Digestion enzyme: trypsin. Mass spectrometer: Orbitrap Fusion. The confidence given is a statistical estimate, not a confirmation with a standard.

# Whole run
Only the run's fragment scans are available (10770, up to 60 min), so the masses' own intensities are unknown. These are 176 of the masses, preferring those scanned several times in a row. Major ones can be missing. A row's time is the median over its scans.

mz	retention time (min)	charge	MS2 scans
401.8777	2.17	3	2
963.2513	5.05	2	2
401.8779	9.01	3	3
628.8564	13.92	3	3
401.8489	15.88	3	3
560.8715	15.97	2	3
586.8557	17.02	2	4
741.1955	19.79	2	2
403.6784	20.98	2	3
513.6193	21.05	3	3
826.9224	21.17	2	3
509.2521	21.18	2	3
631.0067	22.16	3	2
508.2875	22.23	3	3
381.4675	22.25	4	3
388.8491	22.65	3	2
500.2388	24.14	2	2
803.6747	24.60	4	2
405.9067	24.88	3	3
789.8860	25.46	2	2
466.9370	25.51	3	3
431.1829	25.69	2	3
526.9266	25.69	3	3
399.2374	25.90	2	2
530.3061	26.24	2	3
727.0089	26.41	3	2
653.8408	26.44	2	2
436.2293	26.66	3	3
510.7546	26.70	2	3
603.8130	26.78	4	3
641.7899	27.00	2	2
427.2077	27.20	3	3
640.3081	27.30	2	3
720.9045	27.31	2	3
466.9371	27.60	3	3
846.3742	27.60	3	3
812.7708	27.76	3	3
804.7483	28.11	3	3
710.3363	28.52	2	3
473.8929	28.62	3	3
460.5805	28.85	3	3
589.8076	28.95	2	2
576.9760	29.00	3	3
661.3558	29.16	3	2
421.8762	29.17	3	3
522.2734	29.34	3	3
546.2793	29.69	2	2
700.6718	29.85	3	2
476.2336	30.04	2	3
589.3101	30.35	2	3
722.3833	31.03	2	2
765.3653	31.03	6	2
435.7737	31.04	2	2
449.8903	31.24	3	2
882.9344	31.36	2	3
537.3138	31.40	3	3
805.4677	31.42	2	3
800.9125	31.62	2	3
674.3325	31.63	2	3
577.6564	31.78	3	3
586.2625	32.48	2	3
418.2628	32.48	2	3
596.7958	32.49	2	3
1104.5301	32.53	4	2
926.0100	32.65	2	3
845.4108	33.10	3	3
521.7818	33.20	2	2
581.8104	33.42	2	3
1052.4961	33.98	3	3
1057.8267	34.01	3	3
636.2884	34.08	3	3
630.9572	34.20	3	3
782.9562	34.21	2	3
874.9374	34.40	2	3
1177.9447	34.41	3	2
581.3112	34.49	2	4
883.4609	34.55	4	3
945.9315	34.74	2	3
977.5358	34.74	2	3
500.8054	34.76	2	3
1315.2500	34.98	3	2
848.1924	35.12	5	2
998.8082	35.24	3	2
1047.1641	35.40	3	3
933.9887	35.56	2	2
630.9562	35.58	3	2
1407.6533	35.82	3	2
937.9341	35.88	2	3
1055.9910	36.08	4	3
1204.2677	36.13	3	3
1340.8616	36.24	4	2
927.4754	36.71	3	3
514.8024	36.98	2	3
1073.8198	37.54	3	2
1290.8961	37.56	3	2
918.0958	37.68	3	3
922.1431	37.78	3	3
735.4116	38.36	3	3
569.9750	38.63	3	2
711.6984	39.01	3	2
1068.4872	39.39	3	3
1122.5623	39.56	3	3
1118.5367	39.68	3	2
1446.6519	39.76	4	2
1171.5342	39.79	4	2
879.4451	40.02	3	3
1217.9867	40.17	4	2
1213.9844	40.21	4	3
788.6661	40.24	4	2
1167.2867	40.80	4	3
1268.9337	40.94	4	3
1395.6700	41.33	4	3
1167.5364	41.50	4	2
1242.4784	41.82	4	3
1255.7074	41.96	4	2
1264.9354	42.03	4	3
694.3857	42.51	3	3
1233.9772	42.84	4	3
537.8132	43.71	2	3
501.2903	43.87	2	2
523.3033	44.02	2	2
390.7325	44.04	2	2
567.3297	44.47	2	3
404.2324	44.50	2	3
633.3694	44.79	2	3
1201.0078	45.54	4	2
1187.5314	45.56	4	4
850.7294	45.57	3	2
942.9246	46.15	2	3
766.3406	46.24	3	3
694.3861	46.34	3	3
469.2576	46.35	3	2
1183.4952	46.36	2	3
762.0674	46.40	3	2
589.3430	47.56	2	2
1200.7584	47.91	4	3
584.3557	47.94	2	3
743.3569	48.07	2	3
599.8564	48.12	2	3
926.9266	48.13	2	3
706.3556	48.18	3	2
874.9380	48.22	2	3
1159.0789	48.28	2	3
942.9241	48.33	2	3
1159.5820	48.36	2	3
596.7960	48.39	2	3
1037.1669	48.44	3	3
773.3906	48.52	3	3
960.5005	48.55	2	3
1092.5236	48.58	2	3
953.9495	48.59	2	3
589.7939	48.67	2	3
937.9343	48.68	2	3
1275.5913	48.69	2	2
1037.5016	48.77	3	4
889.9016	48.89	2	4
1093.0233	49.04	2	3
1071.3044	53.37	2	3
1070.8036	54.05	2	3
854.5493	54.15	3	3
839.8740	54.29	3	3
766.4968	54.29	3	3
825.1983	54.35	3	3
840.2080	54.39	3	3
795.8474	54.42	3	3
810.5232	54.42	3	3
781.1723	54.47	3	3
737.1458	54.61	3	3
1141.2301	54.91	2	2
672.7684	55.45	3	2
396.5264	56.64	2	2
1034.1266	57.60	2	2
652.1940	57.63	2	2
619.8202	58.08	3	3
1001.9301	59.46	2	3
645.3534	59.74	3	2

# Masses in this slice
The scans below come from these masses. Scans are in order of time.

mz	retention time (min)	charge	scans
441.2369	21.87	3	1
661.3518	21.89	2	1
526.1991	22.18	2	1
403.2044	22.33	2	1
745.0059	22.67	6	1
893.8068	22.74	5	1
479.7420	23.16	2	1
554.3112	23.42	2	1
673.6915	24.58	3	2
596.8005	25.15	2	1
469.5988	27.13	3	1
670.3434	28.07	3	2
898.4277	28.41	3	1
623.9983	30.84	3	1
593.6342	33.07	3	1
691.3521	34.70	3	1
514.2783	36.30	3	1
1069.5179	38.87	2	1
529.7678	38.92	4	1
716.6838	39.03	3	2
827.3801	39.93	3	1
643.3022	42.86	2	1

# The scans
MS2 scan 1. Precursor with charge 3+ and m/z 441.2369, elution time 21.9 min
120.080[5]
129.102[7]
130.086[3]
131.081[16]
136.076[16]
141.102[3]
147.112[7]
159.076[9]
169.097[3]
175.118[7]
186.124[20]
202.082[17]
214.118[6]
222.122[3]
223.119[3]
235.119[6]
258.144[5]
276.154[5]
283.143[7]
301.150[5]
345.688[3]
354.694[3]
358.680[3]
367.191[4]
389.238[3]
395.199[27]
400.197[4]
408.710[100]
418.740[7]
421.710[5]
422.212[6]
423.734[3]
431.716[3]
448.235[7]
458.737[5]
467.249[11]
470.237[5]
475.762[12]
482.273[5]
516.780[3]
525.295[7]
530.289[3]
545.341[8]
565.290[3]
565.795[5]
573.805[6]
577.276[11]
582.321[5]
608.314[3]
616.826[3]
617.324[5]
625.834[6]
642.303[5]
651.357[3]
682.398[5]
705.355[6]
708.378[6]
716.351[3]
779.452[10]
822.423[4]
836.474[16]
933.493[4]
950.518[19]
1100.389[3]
Shortlist:
1. ASNVNGPHRIEK	99%
Matched peaks:
129.102 → y1-18
130.086 → y1-17
131.081 → a2
147.112 → y1
159.076 → b2
258.144 → y2-18
276.154 → y2
301.150 → int(SNV)
389.238 → y3
418.740 → y7^2+
467.249 → y8-17^2+
475.762 → y8^2+
516.780 → y9-17^2+
525.295 → y9^2+
545.341 → y4
573.805 → y10-17^2+
582.321 → y10^2+
616.826 → y11-18^2+
617.324 → y11-17^2+
625.834 → y11^2+
682.398 → y5
779.452 → y6
836.474 → y7
933.493 → y8-17
950.518 → y8

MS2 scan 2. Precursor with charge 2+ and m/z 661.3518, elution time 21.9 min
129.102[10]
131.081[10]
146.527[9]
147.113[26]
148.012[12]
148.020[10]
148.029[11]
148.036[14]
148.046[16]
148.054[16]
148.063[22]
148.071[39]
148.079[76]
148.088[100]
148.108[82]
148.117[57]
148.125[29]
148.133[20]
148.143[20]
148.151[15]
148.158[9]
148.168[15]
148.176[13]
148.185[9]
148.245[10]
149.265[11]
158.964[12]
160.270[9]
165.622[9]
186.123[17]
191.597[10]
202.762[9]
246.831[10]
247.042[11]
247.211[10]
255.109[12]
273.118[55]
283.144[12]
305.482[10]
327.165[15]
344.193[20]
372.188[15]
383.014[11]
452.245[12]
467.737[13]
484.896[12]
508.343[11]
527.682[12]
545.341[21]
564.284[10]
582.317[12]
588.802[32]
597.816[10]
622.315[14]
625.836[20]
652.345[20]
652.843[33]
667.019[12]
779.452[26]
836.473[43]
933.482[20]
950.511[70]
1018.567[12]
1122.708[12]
The same neutral mass as scan 1, in a different charge state and at about the same time. Shared peaks include scan 1's y1, y4, y6, y7, y8, y10^2+ and y11^2+.
Shortlist:
1. ASNVNGPHRIEK	99%
Matched peaks:
129.102 → y1-18
131.081 → a2
147.113 → y1
255.109 → b3-18
273.118 → b3
344.193 → a4
372.188 → b4
545.341 → y4
582.317 → y10^2+
625.836 → y11^2+
652.345 → p-18^2+
652.843 → p-17^2+
779.452 → y6
836.473 → y7
950.511 → y8

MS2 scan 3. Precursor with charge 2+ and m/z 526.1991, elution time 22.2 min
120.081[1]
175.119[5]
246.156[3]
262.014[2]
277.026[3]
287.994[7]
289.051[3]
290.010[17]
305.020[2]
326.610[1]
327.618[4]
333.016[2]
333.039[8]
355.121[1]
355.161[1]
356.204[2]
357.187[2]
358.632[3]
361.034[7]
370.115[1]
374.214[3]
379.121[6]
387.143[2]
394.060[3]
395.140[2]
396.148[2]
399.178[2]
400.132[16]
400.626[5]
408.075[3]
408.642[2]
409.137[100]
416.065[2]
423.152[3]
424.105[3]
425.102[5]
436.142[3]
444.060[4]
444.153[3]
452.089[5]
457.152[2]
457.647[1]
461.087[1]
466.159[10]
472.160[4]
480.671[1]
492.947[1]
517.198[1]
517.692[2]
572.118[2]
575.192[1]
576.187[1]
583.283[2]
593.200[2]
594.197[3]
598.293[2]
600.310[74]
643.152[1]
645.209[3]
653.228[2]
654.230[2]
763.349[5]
Shortlist:
1. FNHPEQAR with an iron(III) ion in place of three protons (+52.911 Da) (unlocalised)	40%
2. another sequence or form	60%
Matched peaks:
120.081 → imm F
175.119 → y1
246.156 → y2
356.204 → y3-18
357.187 → y3-17
374.214 → y3
399.178 → b3
444.153 → y7-17^2+
517.198 → p-18^2+

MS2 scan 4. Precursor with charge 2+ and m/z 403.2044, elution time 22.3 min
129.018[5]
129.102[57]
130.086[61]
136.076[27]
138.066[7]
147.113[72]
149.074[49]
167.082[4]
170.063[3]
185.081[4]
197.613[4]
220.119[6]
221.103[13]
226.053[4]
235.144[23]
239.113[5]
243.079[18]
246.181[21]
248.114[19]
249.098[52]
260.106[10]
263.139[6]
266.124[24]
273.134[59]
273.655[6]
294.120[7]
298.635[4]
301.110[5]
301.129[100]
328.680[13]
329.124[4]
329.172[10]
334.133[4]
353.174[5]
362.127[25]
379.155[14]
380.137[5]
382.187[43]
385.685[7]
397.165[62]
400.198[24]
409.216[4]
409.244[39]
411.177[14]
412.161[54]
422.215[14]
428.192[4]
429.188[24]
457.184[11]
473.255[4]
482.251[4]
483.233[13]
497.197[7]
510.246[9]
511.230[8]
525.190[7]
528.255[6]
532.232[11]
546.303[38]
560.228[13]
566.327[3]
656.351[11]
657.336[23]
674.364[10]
Shortlist: none found

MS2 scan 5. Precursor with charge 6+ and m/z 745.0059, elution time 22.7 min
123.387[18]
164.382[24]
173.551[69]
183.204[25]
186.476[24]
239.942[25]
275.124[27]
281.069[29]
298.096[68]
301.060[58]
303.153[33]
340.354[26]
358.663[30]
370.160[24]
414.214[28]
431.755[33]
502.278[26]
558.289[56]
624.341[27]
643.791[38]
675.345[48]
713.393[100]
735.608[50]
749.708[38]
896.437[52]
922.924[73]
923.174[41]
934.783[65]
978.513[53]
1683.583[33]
Shortlist:
1. C[Carbamidomethyl]HSTPPPHDADSSHHN[Deamidated]GTAEQDRKPPEEPHHHQPSKPER	30%
2. C[Carbamidomethyl]HSTPPPHDADSSHHNGTAEQDRKPPEEPHHHQPSKPER at M+1	30%
3. another sequence or form	40%
The 1 Da shift has two readings: isotope or deamidation.
Matched peaks for the first candidate:
298.096 → b2
558.289 → y9^2+
675.345 → y11^2+
713.393 → y6
896.437 → y23^3+
934.783 → y24^3+
978.513 → y8

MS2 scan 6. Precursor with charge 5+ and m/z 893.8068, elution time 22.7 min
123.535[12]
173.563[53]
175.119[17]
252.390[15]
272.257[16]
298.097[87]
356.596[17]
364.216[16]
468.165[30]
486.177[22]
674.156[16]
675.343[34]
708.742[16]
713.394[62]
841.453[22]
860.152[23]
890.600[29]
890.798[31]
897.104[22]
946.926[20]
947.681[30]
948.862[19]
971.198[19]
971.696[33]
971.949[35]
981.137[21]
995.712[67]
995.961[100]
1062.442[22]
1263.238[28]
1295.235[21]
Shortlist:
1. C[Carbamidomethyl]HSTPPPHDADSSHHNGTAEQDRKPPEEPHHHQPSKPER at M+1	55%
2. another sequence or form	45%
Matched peaks:
175.119 → y1
298.097 → b2
468.165 → b4-18
486.177 → b4
675.343 → y11^2+
713.394 → y6
841.453 → y7

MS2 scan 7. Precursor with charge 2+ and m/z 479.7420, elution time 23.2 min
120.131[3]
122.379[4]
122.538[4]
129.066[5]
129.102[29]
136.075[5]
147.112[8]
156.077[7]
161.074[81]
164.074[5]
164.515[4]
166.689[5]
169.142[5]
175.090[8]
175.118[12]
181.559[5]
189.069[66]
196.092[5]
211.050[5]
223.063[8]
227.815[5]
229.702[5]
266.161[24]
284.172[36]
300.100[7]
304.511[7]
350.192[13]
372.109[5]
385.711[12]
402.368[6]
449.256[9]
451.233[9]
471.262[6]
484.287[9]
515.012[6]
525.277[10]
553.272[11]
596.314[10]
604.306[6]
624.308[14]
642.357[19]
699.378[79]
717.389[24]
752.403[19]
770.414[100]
Shortlist:
1. GMAGGTSLHK	99%
Matched peaks:
129.066 → int(AG)
129.102 → y1-18
147.112 → y1
161.074 → a2
189.069 → b2
266.161 → y2-18
284.172 → y2
350.192 → y7^2+
385.711 → y8^2+
451.233 → y9^2+
484.287 → y4
642.357 → y6
699.378 → y7
752.403 → y8-18
770.414 → y8

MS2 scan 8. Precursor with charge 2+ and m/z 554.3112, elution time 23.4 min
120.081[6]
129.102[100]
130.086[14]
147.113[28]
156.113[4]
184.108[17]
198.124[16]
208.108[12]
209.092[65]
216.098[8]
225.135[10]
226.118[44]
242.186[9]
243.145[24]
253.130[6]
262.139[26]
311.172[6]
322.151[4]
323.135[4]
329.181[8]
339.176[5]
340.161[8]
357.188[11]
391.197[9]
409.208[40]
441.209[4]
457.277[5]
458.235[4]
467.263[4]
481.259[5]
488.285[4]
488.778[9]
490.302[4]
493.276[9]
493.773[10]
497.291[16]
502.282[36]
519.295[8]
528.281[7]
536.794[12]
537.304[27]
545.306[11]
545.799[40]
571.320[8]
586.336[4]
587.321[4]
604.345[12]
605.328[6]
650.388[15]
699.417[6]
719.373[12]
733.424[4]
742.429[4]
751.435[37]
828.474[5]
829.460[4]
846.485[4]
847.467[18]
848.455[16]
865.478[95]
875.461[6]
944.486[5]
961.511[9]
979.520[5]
Shortlist:
1. NKNTLKFDK	99%
Matched peaks:
120.081 → imm F
129.102 → y1-18
130.086 → y1-17
147.113 → y1
216.098 → int(NT)
225.135 → b2-18
226.118 → b2-17
242.186 → int(LK)
243.145 → b2
262.139 → y2
311.172 → int(NTL-18)
329.181 → int(NTL)
339.176 → b3-18
340.161 → b3-17
357.188 → b3
391.197 → y3-18
409.208 → y3
441.209 → b4-17
457.277 → int(KNTL)
458.235 → b4
481.259 → b8^2+
488.285 → y8-18^2+
488.778 → y8-17^2+
490.302 → int(TLKF)
497.291 → y8^2+
519.295 → y4-18
537.304 → y4
545.306 → p-18^2+
545.799 → p-17^2+
571.320 → b5
650.388 → y5
699.417 → b6
733.424 → y6-18
751.435 → y6
828.474 → b7-18
829.460 → b7-17
846.485 → b7
847.467 → y7-18
848.455 → y7-17
865.478 → y7
944.486 → b8-17
961.511 → b8

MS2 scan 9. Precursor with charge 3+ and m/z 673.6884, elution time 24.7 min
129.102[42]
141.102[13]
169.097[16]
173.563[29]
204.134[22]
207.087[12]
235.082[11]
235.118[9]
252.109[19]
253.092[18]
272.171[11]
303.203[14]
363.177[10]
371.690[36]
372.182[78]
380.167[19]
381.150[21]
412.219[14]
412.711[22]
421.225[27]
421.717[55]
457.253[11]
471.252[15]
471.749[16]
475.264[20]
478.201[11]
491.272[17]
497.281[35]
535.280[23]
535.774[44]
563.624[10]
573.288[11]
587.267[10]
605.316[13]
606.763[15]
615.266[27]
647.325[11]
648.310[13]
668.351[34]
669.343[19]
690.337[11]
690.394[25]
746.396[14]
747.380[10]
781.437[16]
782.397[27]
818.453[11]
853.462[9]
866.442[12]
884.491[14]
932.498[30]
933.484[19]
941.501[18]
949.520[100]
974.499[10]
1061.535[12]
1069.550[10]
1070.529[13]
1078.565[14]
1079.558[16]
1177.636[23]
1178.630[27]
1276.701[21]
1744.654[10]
Shortlist:
1. HN[Deamidated]GAPHKVVEPALGNGHVGK	60%
2. another sequence or form	40%
Matched peaks:
129.102 → y1-18
141.102 → int(AP-28)
169.097 → int(AP)
204.134 → y2
235.082 → b2-18
235.118 → int(PH)
253.092 → b2
303.203 → y3
363.177 → b7-18^2+
372.182 → b7^2+
381.150 → b4
412.711 → b8-18^2+
421.717 → b8^2+
471.252 → b9^2+
471.749 → b9^2+ iso1
475.264 → y10^2+
478.201 → b5
497.281 → y5
535.774 → b10^2+
587.267 → a6
615.266 → b6
668.351 → y7
690.394 → int(PHKVVE)
781.437 → y8
932.498 → y10-17
941.501 → b9
949.520 → y10
1061.535 → y11-17
1070.529 → b10
1078.565 → y11
1177.636 → y12
1178.630 → y12 iso1
1276.701 → y13

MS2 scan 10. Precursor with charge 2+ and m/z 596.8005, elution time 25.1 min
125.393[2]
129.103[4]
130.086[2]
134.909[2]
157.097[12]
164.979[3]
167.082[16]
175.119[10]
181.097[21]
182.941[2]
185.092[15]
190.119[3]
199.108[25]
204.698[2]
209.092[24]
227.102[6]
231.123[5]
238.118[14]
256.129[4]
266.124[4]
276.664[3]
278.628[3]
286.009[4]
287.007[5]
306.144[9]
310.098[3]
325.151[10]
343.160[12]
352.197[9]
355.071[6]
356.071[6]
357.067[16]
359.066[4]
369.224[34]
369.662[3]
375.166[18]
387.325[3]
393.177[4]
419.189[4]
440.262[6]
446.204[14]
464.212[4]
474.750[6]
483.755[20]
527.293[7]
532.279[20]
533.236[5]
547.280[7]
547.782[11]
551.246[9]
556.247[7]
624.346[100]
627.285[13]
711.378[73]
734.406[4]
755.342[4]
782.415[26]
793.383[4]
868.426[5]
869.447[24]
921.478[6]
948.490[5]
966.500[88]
Shortlist:
1. EPPSASPSAPPR	99%
Matched peaks:
157.097 → int(PS-28)
167.082 → int(PS-18)
175.119 → y1
185.092 → int(PS)
199.108 → a2
209.092 → b2-18
227.102 → b2
238.118 → int(PSA-18)
256.129 → int(PSA)
306.144 → b3-18
343.160 → int(PSAS)
352.197 → y3-17
369.224 → y3
393.177 → b4-18
440.262 → y4
464.212 → b5-18
474.750 → y10-18^2+
483.755 → y10^2+
527.293 → y5
532.279 → y11^2+
551.246 → b6-18
624.346 → y6
711.378 → y7
782.415 → y8
869.447 → y9
948.490 → y10-18
966.500 → y10
Another precursor seems to contribute: KHQLVEADIQAHEDR, 3+, precursor 596.97. Ions: y3 419.189, y4 556.247, y5 627.285, y6 755.342, y7 868.426, b8 921.478

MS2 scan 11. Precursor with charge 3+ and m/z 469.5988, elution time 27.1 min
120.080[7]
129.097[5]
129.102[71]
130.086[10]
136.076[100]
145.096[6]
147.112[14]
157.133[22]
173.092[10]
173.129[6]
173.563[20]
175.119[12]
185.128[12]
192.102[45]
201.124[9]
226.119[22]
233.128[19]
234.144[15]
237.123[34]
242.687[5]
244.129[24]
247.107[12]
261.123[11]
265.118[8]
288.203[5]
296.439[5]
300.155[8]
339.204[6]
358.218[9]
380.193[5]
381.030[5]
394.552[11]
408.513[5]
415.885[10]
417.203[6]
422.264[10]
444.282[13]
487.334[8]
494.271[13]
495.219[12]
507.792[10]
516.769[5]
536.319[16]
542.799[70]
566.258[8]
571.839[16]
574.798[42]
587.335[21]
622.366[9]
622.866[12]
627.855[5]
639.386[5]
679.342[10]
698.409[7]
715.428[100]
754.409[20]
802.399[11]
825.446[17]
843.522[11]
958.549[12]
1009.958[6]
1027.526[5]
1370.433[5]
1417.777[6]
Shortlist:
1. YTALDKPMAIRK	99%
Matched peaks:
129.102 → y1-18
130.086 → y1-17
136.076 → imm Y
147.112 → y1
237.123 → a2
247.107 → b2-18
265.118 → b2
300.155 → int(ALD)
358.218 → y6^2+
422.264 → y7^2+
487.334 → y4
536.319 → y9^2+
571.839 → y10^2+
622.366 → y11^2+
622.866 → y11^2+ iso1
715.428 → y6
843.522 → y7
958.549 → y8

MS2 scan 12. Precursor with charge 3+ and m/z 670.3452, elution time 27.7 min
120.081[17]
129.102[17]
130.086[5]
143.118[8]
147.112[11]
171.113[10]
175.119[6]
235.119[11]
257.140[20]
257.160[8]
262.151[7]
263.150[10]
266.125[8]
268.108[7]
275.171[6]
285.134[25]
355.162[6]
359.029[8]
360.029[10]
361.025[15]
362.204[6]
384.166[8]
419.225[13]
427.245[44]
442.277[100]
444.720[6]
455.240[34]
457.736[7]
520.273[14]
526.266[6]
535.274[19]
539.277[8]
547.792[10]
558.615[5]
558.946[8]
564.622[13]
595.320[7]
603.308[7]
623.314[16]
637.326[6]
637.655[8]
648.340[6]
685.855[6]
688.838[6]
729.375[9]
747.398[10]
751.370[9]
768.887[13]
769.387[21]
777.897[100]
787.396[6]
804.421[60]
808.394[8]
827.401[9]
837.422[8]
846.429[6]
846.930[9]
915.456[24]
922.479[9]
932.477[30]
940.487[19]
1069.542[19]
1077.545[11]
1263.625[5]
Shortlist:
1. VAFHPSSTLHQGGGITGSQK	99%
Matched peaks:
120.081 → imm F
129.102 → y1-18
130.086 → y1-17
143.118 → a2
147.112 → y1
171.113 → b2
235.119 → int(HP)
257.140 → int(FH-28)
257.160 → y2-18
266.125 → int(HQ)
275.171 → y2
285.134 → int(FH)
362.204 → y3
419.225 → y4
427.245 → a4
455.240 → b4
457.736 → y10-18^2+
520.273 → y5
526.266 → y11-18^2+
535.274 → y11^2+
539.277 → b10^2+
564.622 → y17^3+
603.308 → b11^2+
623.314 → int(PSSTLH)
637.326 → y19^3+
637.655 → y19^3+ iso1
685.855 → y14^2+
688.838 → b14^2+
729.375 → y15^2+
747.398 → y8
768.887 → y16-18^2+
769.387 → y16-17^2+
777.897 → y16^2+
787.396 → y9-17
804.421 → y9
827.401 → b8
837.422 → y17-18^2+
846.429 → y17^2+
846.930 → y17^2+ iso1
915.456 → y10-17
922.479 → b9-18
932.477 → y10
940.487 → b9
1069.542 → y11
1077.545 → b10

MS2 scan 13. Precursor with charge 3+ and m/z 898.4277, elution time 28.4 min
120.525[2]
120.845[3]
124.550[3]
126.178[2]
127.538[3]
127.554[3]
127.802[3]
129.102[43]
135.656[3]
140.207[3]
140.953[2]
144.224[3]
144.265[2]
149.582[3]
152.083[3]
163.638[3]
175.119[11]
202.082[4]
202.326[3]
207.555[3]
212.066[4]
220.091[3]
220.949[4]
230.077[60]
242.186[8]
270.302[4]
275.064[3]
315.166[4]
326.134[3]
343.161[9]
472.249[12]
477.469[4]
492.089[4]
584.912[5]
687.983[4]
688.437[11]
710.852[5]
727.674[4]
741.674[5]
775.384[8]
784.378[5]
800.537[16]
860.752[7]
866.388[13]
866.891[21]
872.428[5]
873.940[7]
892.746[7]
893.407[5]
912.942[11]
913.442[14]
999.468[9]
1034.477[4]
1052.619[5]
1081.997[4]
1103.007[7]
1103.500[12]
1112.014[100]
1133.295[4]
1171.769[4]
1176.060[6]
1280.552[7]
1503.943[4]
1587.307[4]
Shortlist:
1. DNLKPEGDFEQPKHDEWRPAER	90%
Matched peaks:
175.119 → y1
202.082 → a2
212.066 → b2-18
230.077 → b2
242.186 → int(LK)
315.166 → a3
326.134 → b3-17
343.161 → b3
472.249 → y4
710.852 → y11^2+
784.378 → y19^3+
866.891 → b15-18^2+
892.746 → p-17^3+
912.942 → y14^2+
913.442 → y14^2+ iso1
1103.007 → b18-17^2+
1103.500 → y18-17^2+
1112.014 → y18^2+
1176.060 → y19^2+

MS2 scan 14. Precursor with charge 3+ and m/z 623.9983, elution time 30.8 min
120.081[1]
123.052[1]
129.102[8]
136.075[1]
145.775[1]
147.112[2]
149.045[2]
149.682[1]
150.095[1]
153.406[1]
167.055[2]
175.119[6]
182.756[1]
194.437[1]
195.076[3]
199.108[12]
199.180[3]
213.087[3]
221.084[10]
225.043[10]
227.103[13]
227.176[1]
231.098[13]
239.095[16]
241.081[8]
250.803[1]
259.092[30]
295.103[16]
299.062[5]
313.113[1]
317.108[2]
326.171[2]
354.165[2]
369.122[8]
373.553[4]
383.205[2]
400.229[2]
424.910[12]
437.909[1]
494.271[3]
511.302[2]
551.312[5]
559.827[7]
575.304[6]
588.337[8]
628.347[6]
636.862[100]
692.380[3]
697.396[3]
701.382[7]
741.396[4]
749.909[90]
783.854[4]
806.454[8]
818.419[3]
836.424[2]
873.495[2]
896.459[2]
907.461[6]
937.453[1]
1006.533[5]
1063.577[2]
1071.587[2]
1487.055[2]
Shortlist:
1. EEIPEPGPPARPSIPQR	99%
Matched peaks:
175.119 → y1
199.108 → int(PE-28)
227.103 → int(PE)
231.098 → a2
241.081 → b2-18
259.092 → b2
354.165 → b3-18
383.205 → y3-17
400.229 → y3
511.302 → y9^2+
551.312 → y10-17^2+
559.827 → y10^2+
588.337 → y11^2+
628.347 → y12-17^2+
636.862 → y12^2+
692.380 → y13-18^2+
697.396 → y6
701.382 → y13^2+
741.396 → y14-17^2+
749.909 → y14^2+
806.454 → y15^2+

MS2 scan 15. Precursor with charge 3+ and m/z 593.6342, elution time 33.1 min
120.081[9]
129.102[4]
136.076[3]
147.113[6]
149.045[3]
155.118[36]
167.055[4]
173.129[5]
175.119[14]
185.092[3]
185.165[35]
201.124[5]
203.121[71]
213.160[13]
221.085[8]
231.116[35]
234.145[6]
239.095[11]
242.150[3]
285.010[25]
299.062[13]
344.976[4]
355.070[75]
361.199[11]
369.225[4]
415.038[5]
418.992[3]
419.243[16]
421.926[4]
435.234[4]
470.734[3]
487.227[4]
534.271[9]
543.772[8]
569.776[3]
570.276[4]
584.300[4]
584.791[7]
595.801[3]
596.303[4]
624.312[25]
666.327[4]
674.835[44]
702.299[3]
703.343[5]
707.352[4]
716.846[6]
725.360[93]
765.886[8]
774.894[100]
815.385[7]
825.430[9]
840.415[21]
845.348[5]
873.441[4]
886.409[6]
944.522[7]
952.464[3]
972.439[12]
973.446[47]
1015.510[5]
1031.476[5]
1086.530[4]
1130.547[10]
Shortlist:
1. VMVTTGGTNLRDDIMR	99%
Matched peaks:
173.129 → int(VT-28)
175.119 → y1
201.124 → int(VT)
203.121 → a2
231.116 → b2
419.243 → y3
534.271 → y4
595.801 → y10^2+
596.303 → y10^2+ iso1
624.312 → y11^2+
666.327 → y12-17^2+
674.835 → y12^2+
716.846 → y13-17^2+
725.360 → y13^2+
765.886 → y14-18^2+
774.894 → y14^2+
840.415 → y15^2+

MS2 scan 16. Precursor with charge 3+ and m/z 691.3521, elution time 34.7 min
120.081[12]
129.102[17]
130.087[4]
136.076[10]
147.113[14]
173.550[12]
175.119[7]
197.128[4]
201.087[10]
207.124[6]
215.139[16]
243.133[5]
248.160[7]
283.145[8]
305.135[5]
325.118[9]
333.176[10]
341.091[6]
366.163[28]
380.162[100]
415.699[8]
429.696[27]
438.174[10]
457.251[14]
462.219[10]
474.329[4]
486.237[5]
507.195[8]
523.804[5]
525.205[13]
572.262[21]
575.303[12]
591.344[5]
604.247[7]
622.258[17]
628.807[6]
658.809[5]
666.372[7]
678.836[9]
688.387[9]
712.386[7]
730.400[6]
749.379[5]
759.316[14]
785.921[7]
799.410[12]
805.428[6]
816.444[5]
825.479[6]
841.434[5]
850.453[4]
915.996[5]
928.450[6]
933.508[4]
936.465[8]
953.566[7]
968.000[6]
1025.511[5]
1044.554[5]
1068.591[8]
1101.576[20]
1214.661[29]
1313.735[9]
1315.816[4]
Shortlist: unknown

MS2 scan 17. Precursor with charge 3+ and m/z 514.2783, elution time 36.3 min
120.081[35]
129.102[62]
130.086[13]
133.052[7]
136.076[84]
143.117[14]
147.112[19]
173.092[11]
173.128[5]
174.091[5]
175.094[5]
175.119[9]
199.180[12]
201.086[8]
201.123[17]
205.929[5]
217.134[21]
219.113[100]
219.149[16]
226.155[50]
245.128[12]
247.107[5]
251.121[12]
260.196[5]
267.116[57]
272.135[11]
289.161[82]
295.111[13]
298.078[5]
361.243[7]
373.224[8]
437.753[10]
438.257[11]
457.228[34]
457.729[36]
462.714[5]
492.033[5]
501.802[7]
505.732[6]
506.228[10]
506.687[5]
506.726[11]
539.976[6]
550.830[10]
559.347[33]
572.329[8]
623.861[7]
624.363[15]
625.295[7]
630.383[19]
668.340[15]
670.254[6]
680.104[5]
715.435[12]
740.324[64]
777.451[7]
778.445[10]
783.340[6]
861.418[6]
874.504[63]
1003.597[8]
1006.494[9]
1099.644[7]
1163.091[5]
Shortlist:
1. YMFPKPFAPTTLK	99%
Matched peaks:
120.081 → imm F
129.102 → y1-18
130.086 → y1-17
136.076 → imm Y
147.112 → y1
260.196 → y2
267.116 → a2
295.111 → b2
361.243 → y3
373.224 → int(FPK)
437.753 → y8^2+
438.257 → y8^2+ iso1
501.802 → y9^2+
559.347 → y5
623.861 → y11^2+
630.383 → y6
777.451 → y7
874.504 → y8
1099.644 → y10

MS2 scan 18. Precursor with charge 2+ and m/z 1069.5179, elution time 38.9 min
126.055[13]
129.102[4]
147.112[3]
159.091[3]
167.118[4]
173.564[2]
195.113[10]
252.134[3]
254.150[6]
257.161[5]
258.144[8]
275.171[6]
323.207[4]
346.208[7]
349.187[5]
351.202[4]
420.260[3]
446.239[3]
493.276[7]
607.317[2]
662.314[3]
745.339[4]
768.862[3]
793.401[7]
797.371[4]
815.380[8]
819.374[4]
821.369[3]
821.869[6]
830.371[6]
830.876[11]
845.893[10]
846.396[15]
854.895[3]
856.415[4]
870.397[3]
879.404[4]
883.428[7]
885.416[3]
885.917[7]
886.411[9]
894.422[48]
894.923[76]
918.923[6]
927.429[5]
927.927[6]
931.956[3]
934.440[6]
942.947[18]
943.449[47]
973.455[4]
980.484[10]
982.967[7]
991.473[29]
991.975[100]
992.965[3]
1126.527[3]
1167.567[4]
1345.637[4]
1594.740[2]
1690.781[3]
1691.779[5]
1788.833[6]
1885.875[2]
Shortlist:
1. GVPPPPGPPSEPVDWNFAQK and a sodium ion in place of a proton (+21.982 Da), position not fixed by the fragments	90%
Matched peaks:
129.102 → a2
147.112 → y1
159.091 → imm W
252.134 → int(PPG)
254.150 → b3
257.161 → y2-18
258.144 → y2-17
275.171 → y2
323.207 → a4
346.208 → y3
349.187 → int(PPPG)
351.202 → b4
446.239 → int(PPPPG)
493.276 → y4
607.317 → y5
768.862 → y13^2+
793.401 → y6
797.371 → y14^2+
845.893 → y15^2+
846.396 → y15^2+ iso1
885.416 → y16-18^2+
885.917 → y16-18^2+ iso1
886.411 → y16-18^2+ iso2
894.422 → y16^2+
894.923 → y16^2+ iso1
934.440 → y17-17^2+
942.947 → y17^2+
982.967 → y18-17^2+
991.473 → y18^2+
1345.637 → b14
1690.781 → y15
1691.779 → y15 iso1

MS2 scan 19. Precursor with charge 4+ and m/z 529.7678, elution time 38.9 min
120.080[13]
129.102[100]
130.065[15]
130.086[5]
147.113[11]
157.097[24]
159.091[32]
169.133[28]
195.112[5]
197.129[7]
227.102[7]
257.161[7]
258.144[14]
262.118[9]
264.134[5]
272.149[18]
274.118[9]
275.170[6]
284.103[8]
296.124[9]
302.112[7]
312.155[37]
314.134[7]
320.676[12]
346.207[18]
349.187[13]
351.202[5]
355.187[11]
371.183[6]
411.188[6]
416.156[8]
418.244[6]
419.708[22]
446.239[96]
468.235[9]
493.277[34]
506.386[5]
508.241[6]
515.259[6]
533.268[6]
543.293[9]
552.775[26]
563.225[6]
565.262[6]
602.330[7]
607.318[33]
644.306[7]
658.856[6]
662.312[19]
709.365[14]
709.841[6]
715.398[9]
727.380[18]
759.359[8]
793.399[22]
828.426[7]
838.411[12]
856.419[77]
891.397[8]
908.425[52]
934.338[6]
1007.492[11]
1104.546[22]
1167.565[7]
Compared with scan 18, this peptide measures about 21.98 Da lighter. Recurring here: that scan's b4, y1, y2, y3, y4, y5 and y6.
Shortlist:
1. GVPPPPGPPSEPVDWNFAQK	99%
Matched peaks:
120.080 → imm F
129.102 → a2
130.086 → y1-17
147.113 → y1
157.097 → b2
159.091 → imm W
169.133 → int(VP-28)
195.112 → int(PP)
197.129 → int(VP)
227.102 → int(EP)
257.161 → y2-18
258.144 → y2-17
262.118 → int(NF)
274.118 → int(DW-28)
275.170 → y2
296.124 → int(PSE-18)
302.112 → int(DW)
312.155 → int(PVD)
314.134 → int(PSE)
346.207 → y3
349.187 → int(PPPG)
351.202 → b4
411.188 → int(PPSE)
416.156 → int(DWN)
446.239 → int(PPPPG)
493.277 → y4
508.241 → int(PPSEP)
533.268 → int(PPGPPS)
543.293 → int(PPPPGP)
552.775 → y9^2+
563.225 → int(DWNF)
565.262 → int(PGPPSE)
602.330 → b7
607.318 → y5
793.399 → y6
891.397 → y7-17
908.425 → y7
1007.492 → y8
1104.546 → y9

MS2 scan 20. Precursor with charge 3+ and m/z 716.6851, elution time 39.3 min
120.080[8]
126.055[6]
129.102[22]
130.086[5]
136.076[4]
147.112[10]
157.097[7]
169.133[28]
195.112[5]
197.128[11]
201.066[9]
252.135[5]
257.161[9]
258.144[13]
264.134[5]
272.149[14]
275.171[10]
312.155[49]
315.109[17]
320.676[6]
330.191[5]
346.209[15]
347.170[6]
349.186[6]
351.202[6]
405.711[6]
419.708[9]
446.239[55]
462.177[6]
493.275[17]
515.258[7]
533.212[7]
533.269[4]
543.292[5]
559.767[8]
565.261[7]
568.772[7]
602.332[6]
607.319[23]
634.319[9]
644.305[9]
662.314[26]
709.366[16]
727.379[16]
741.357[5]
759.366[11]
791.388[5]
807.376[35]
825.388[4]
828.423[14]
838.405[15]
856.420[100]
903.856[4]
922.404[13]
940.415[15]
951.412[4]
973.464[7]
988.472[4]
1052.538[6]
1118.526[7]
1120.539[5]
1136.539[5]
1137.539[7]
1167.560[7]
Against scan 19, the neutral mass is about 31.99 Da heavier. The peaks in common include scan 19's b2, b4, b7, y1, y2, y3, y4 and y5. Shifted by that mass, divided by the ion's charge: scan 19's y6 to 825.388, y7 to 940.415, y9 to 1136.539, y9^2+ to 568.772.
Shortlist:
1. GVPPPPGPPSEPVDW[Dioxidation]NFAQK	90%
Matched peaks:
120.080 → imm F
129.102 → a2
130.086 → y1-17
147.112 → y1
157.097 → b2
252.135 → int(PPG)
257.161 → y2-18
258.144 → y2-17
275.171 → y2
312.155 → int(PVD)
346.209 → y3
347.170 → int(FAQ)
349.186 → int(PPPG)
351.202 → b4
446.239 → int(PPPPG)
493.275 → y4
533.269 → int(PPGPPS)
543.292 → int(PPPPGP)
559.767 → y9-18^2+
565.261 → int(PGPPSE)
568.772 → y9^2+
602.332 → b7
607.319 → y5
825.388 → y6
922.404 → y7-18
940.415 → y7
1118.526 → y9-18
1136.539 → y9
1137.539 → y9 iso1

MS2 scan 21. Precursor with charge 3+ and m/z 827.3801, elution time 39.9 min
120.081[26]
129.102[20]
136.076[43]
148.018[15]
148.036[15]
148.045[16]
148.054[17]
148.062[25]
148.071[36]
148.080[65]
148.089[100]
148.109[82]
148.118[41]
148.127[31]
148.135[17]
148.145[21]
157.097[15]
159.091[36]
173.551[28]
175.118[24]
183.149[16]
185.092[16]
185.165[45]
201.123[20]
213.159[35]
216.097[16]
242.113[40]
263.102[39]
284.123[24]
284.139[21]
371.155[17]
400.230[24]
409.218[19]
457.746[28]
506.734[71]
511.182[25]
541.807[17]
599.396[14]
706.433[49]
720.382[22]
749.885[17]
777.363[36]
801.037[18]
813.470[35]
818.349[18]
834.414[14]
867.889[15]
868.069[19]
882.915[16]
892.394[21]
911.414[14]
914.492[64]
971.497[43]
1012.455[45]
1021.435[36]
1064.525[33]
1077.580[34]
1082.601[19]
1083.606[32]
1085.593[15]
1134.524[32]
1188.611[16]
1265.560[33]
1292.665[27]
Shortlist:
1. SPGEWSAGESLLMLEDAC[Carbamidomethyl]KNER at M+1	90%
Matched peaks:
157.097 → a2
159.091 → imm W
175.118 → y1
185.092 → b2
242.113 → b3
371.155 → b4
777.363 → y6
882.915 → y15^2+
892.394 → y7
1021.435 → y8
1134.524 → y9
1265.560 → y10

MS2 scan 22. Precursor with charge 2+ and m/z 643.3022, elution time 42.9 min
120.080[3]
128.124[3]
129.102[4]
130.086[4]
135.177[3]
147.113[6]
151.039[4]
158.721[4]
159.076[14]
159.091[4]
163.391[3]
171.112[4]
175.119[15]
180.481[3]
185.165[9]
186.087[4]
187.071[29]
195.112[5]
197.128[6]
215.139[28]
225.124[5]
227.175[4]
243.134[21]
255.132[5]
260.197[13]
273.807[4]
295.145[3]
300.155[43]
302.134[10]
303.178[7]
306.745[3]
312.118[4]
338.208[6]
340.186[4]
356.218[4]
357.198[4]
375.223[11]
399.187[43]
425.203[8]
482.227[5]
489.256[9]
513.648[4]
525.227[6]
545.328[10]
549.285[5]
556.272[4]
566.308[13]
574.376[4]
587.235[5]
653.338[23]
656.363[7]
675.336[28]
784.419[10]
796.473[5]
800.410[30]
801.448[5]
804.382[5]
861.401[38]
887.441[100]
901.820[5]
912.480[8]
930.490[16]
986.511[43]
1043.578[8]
Shortlist:
1. [Gln->pyro-Glu]-QEALGEWWQR	99%
Matched peaks:
159.091 → imm W
175.119 → y1
303.178 → y2
312.118 → b3
425.203 → b4
482.227 → b5
489.256 → y3
675.336 → y4
804.382 → y5
861.401 → y6

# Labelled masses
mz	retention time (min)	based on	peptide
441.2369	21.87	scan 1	ASNVNGPHRIEK
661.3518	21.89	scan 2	ASNVNGPHRIEK
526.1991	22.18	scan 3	FNHPEQAR with an iron(III) ion in place of three protons (+52.911 Da) (unlocalised) (only a guess)
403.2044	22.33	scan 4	not assigned
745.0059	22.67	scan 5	C[Carbamidomethyl]HSTPPPHDADSSHHN[Deamidated]GTAEQDRKPPEEPHHHQPSKPER (only a guess)
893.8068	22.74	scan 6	C[Carbamidomethyl]HSTPPPHDADSSHHNGTAEQDRKPPEEPHHHQPSKPER at M+1 (uncertain)
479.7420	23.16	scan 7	GMAGGTSLHK
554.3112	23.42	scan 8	NKNTLKFDK
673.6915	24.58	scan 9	HN[Deamidated]GAPHKVVEPALGNGHVGK (uncertain)
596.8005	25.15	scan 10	EPPSASPSAPPR
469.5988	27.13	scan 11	YTALDKPMAIRK
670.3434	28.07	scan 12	VAFHPSSTLHQGGGITGSQK
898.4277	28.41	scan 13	DNLKPEGDFEQPKHDEWRPAER
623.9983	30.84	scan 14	EEIPEPGPPARPSIPQR
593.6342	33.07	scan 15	VMVTTGGTNLRDDIMR
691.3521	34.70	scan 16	not assigned
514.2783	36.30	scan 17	YMFPKPFAPTTLK
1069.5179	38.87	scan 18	GVPPPPGPPSEPVDWNFAQK, carrying a sodium ion in place of a proton (+21.982 Da) at an undetermined site
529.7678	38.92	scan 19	GVPPPPGPPSEPVDWNFAQK
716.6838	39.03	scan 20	GVPPPPGPPSEPVDW[Dioxidation]NFAQK
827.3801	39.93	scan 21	SPGEWSAGESLLMLEDAC[Carbamidomethyl]KNER at M+1
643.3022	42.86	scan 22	[Gln->pyro-Glu]-QEALGEWWQR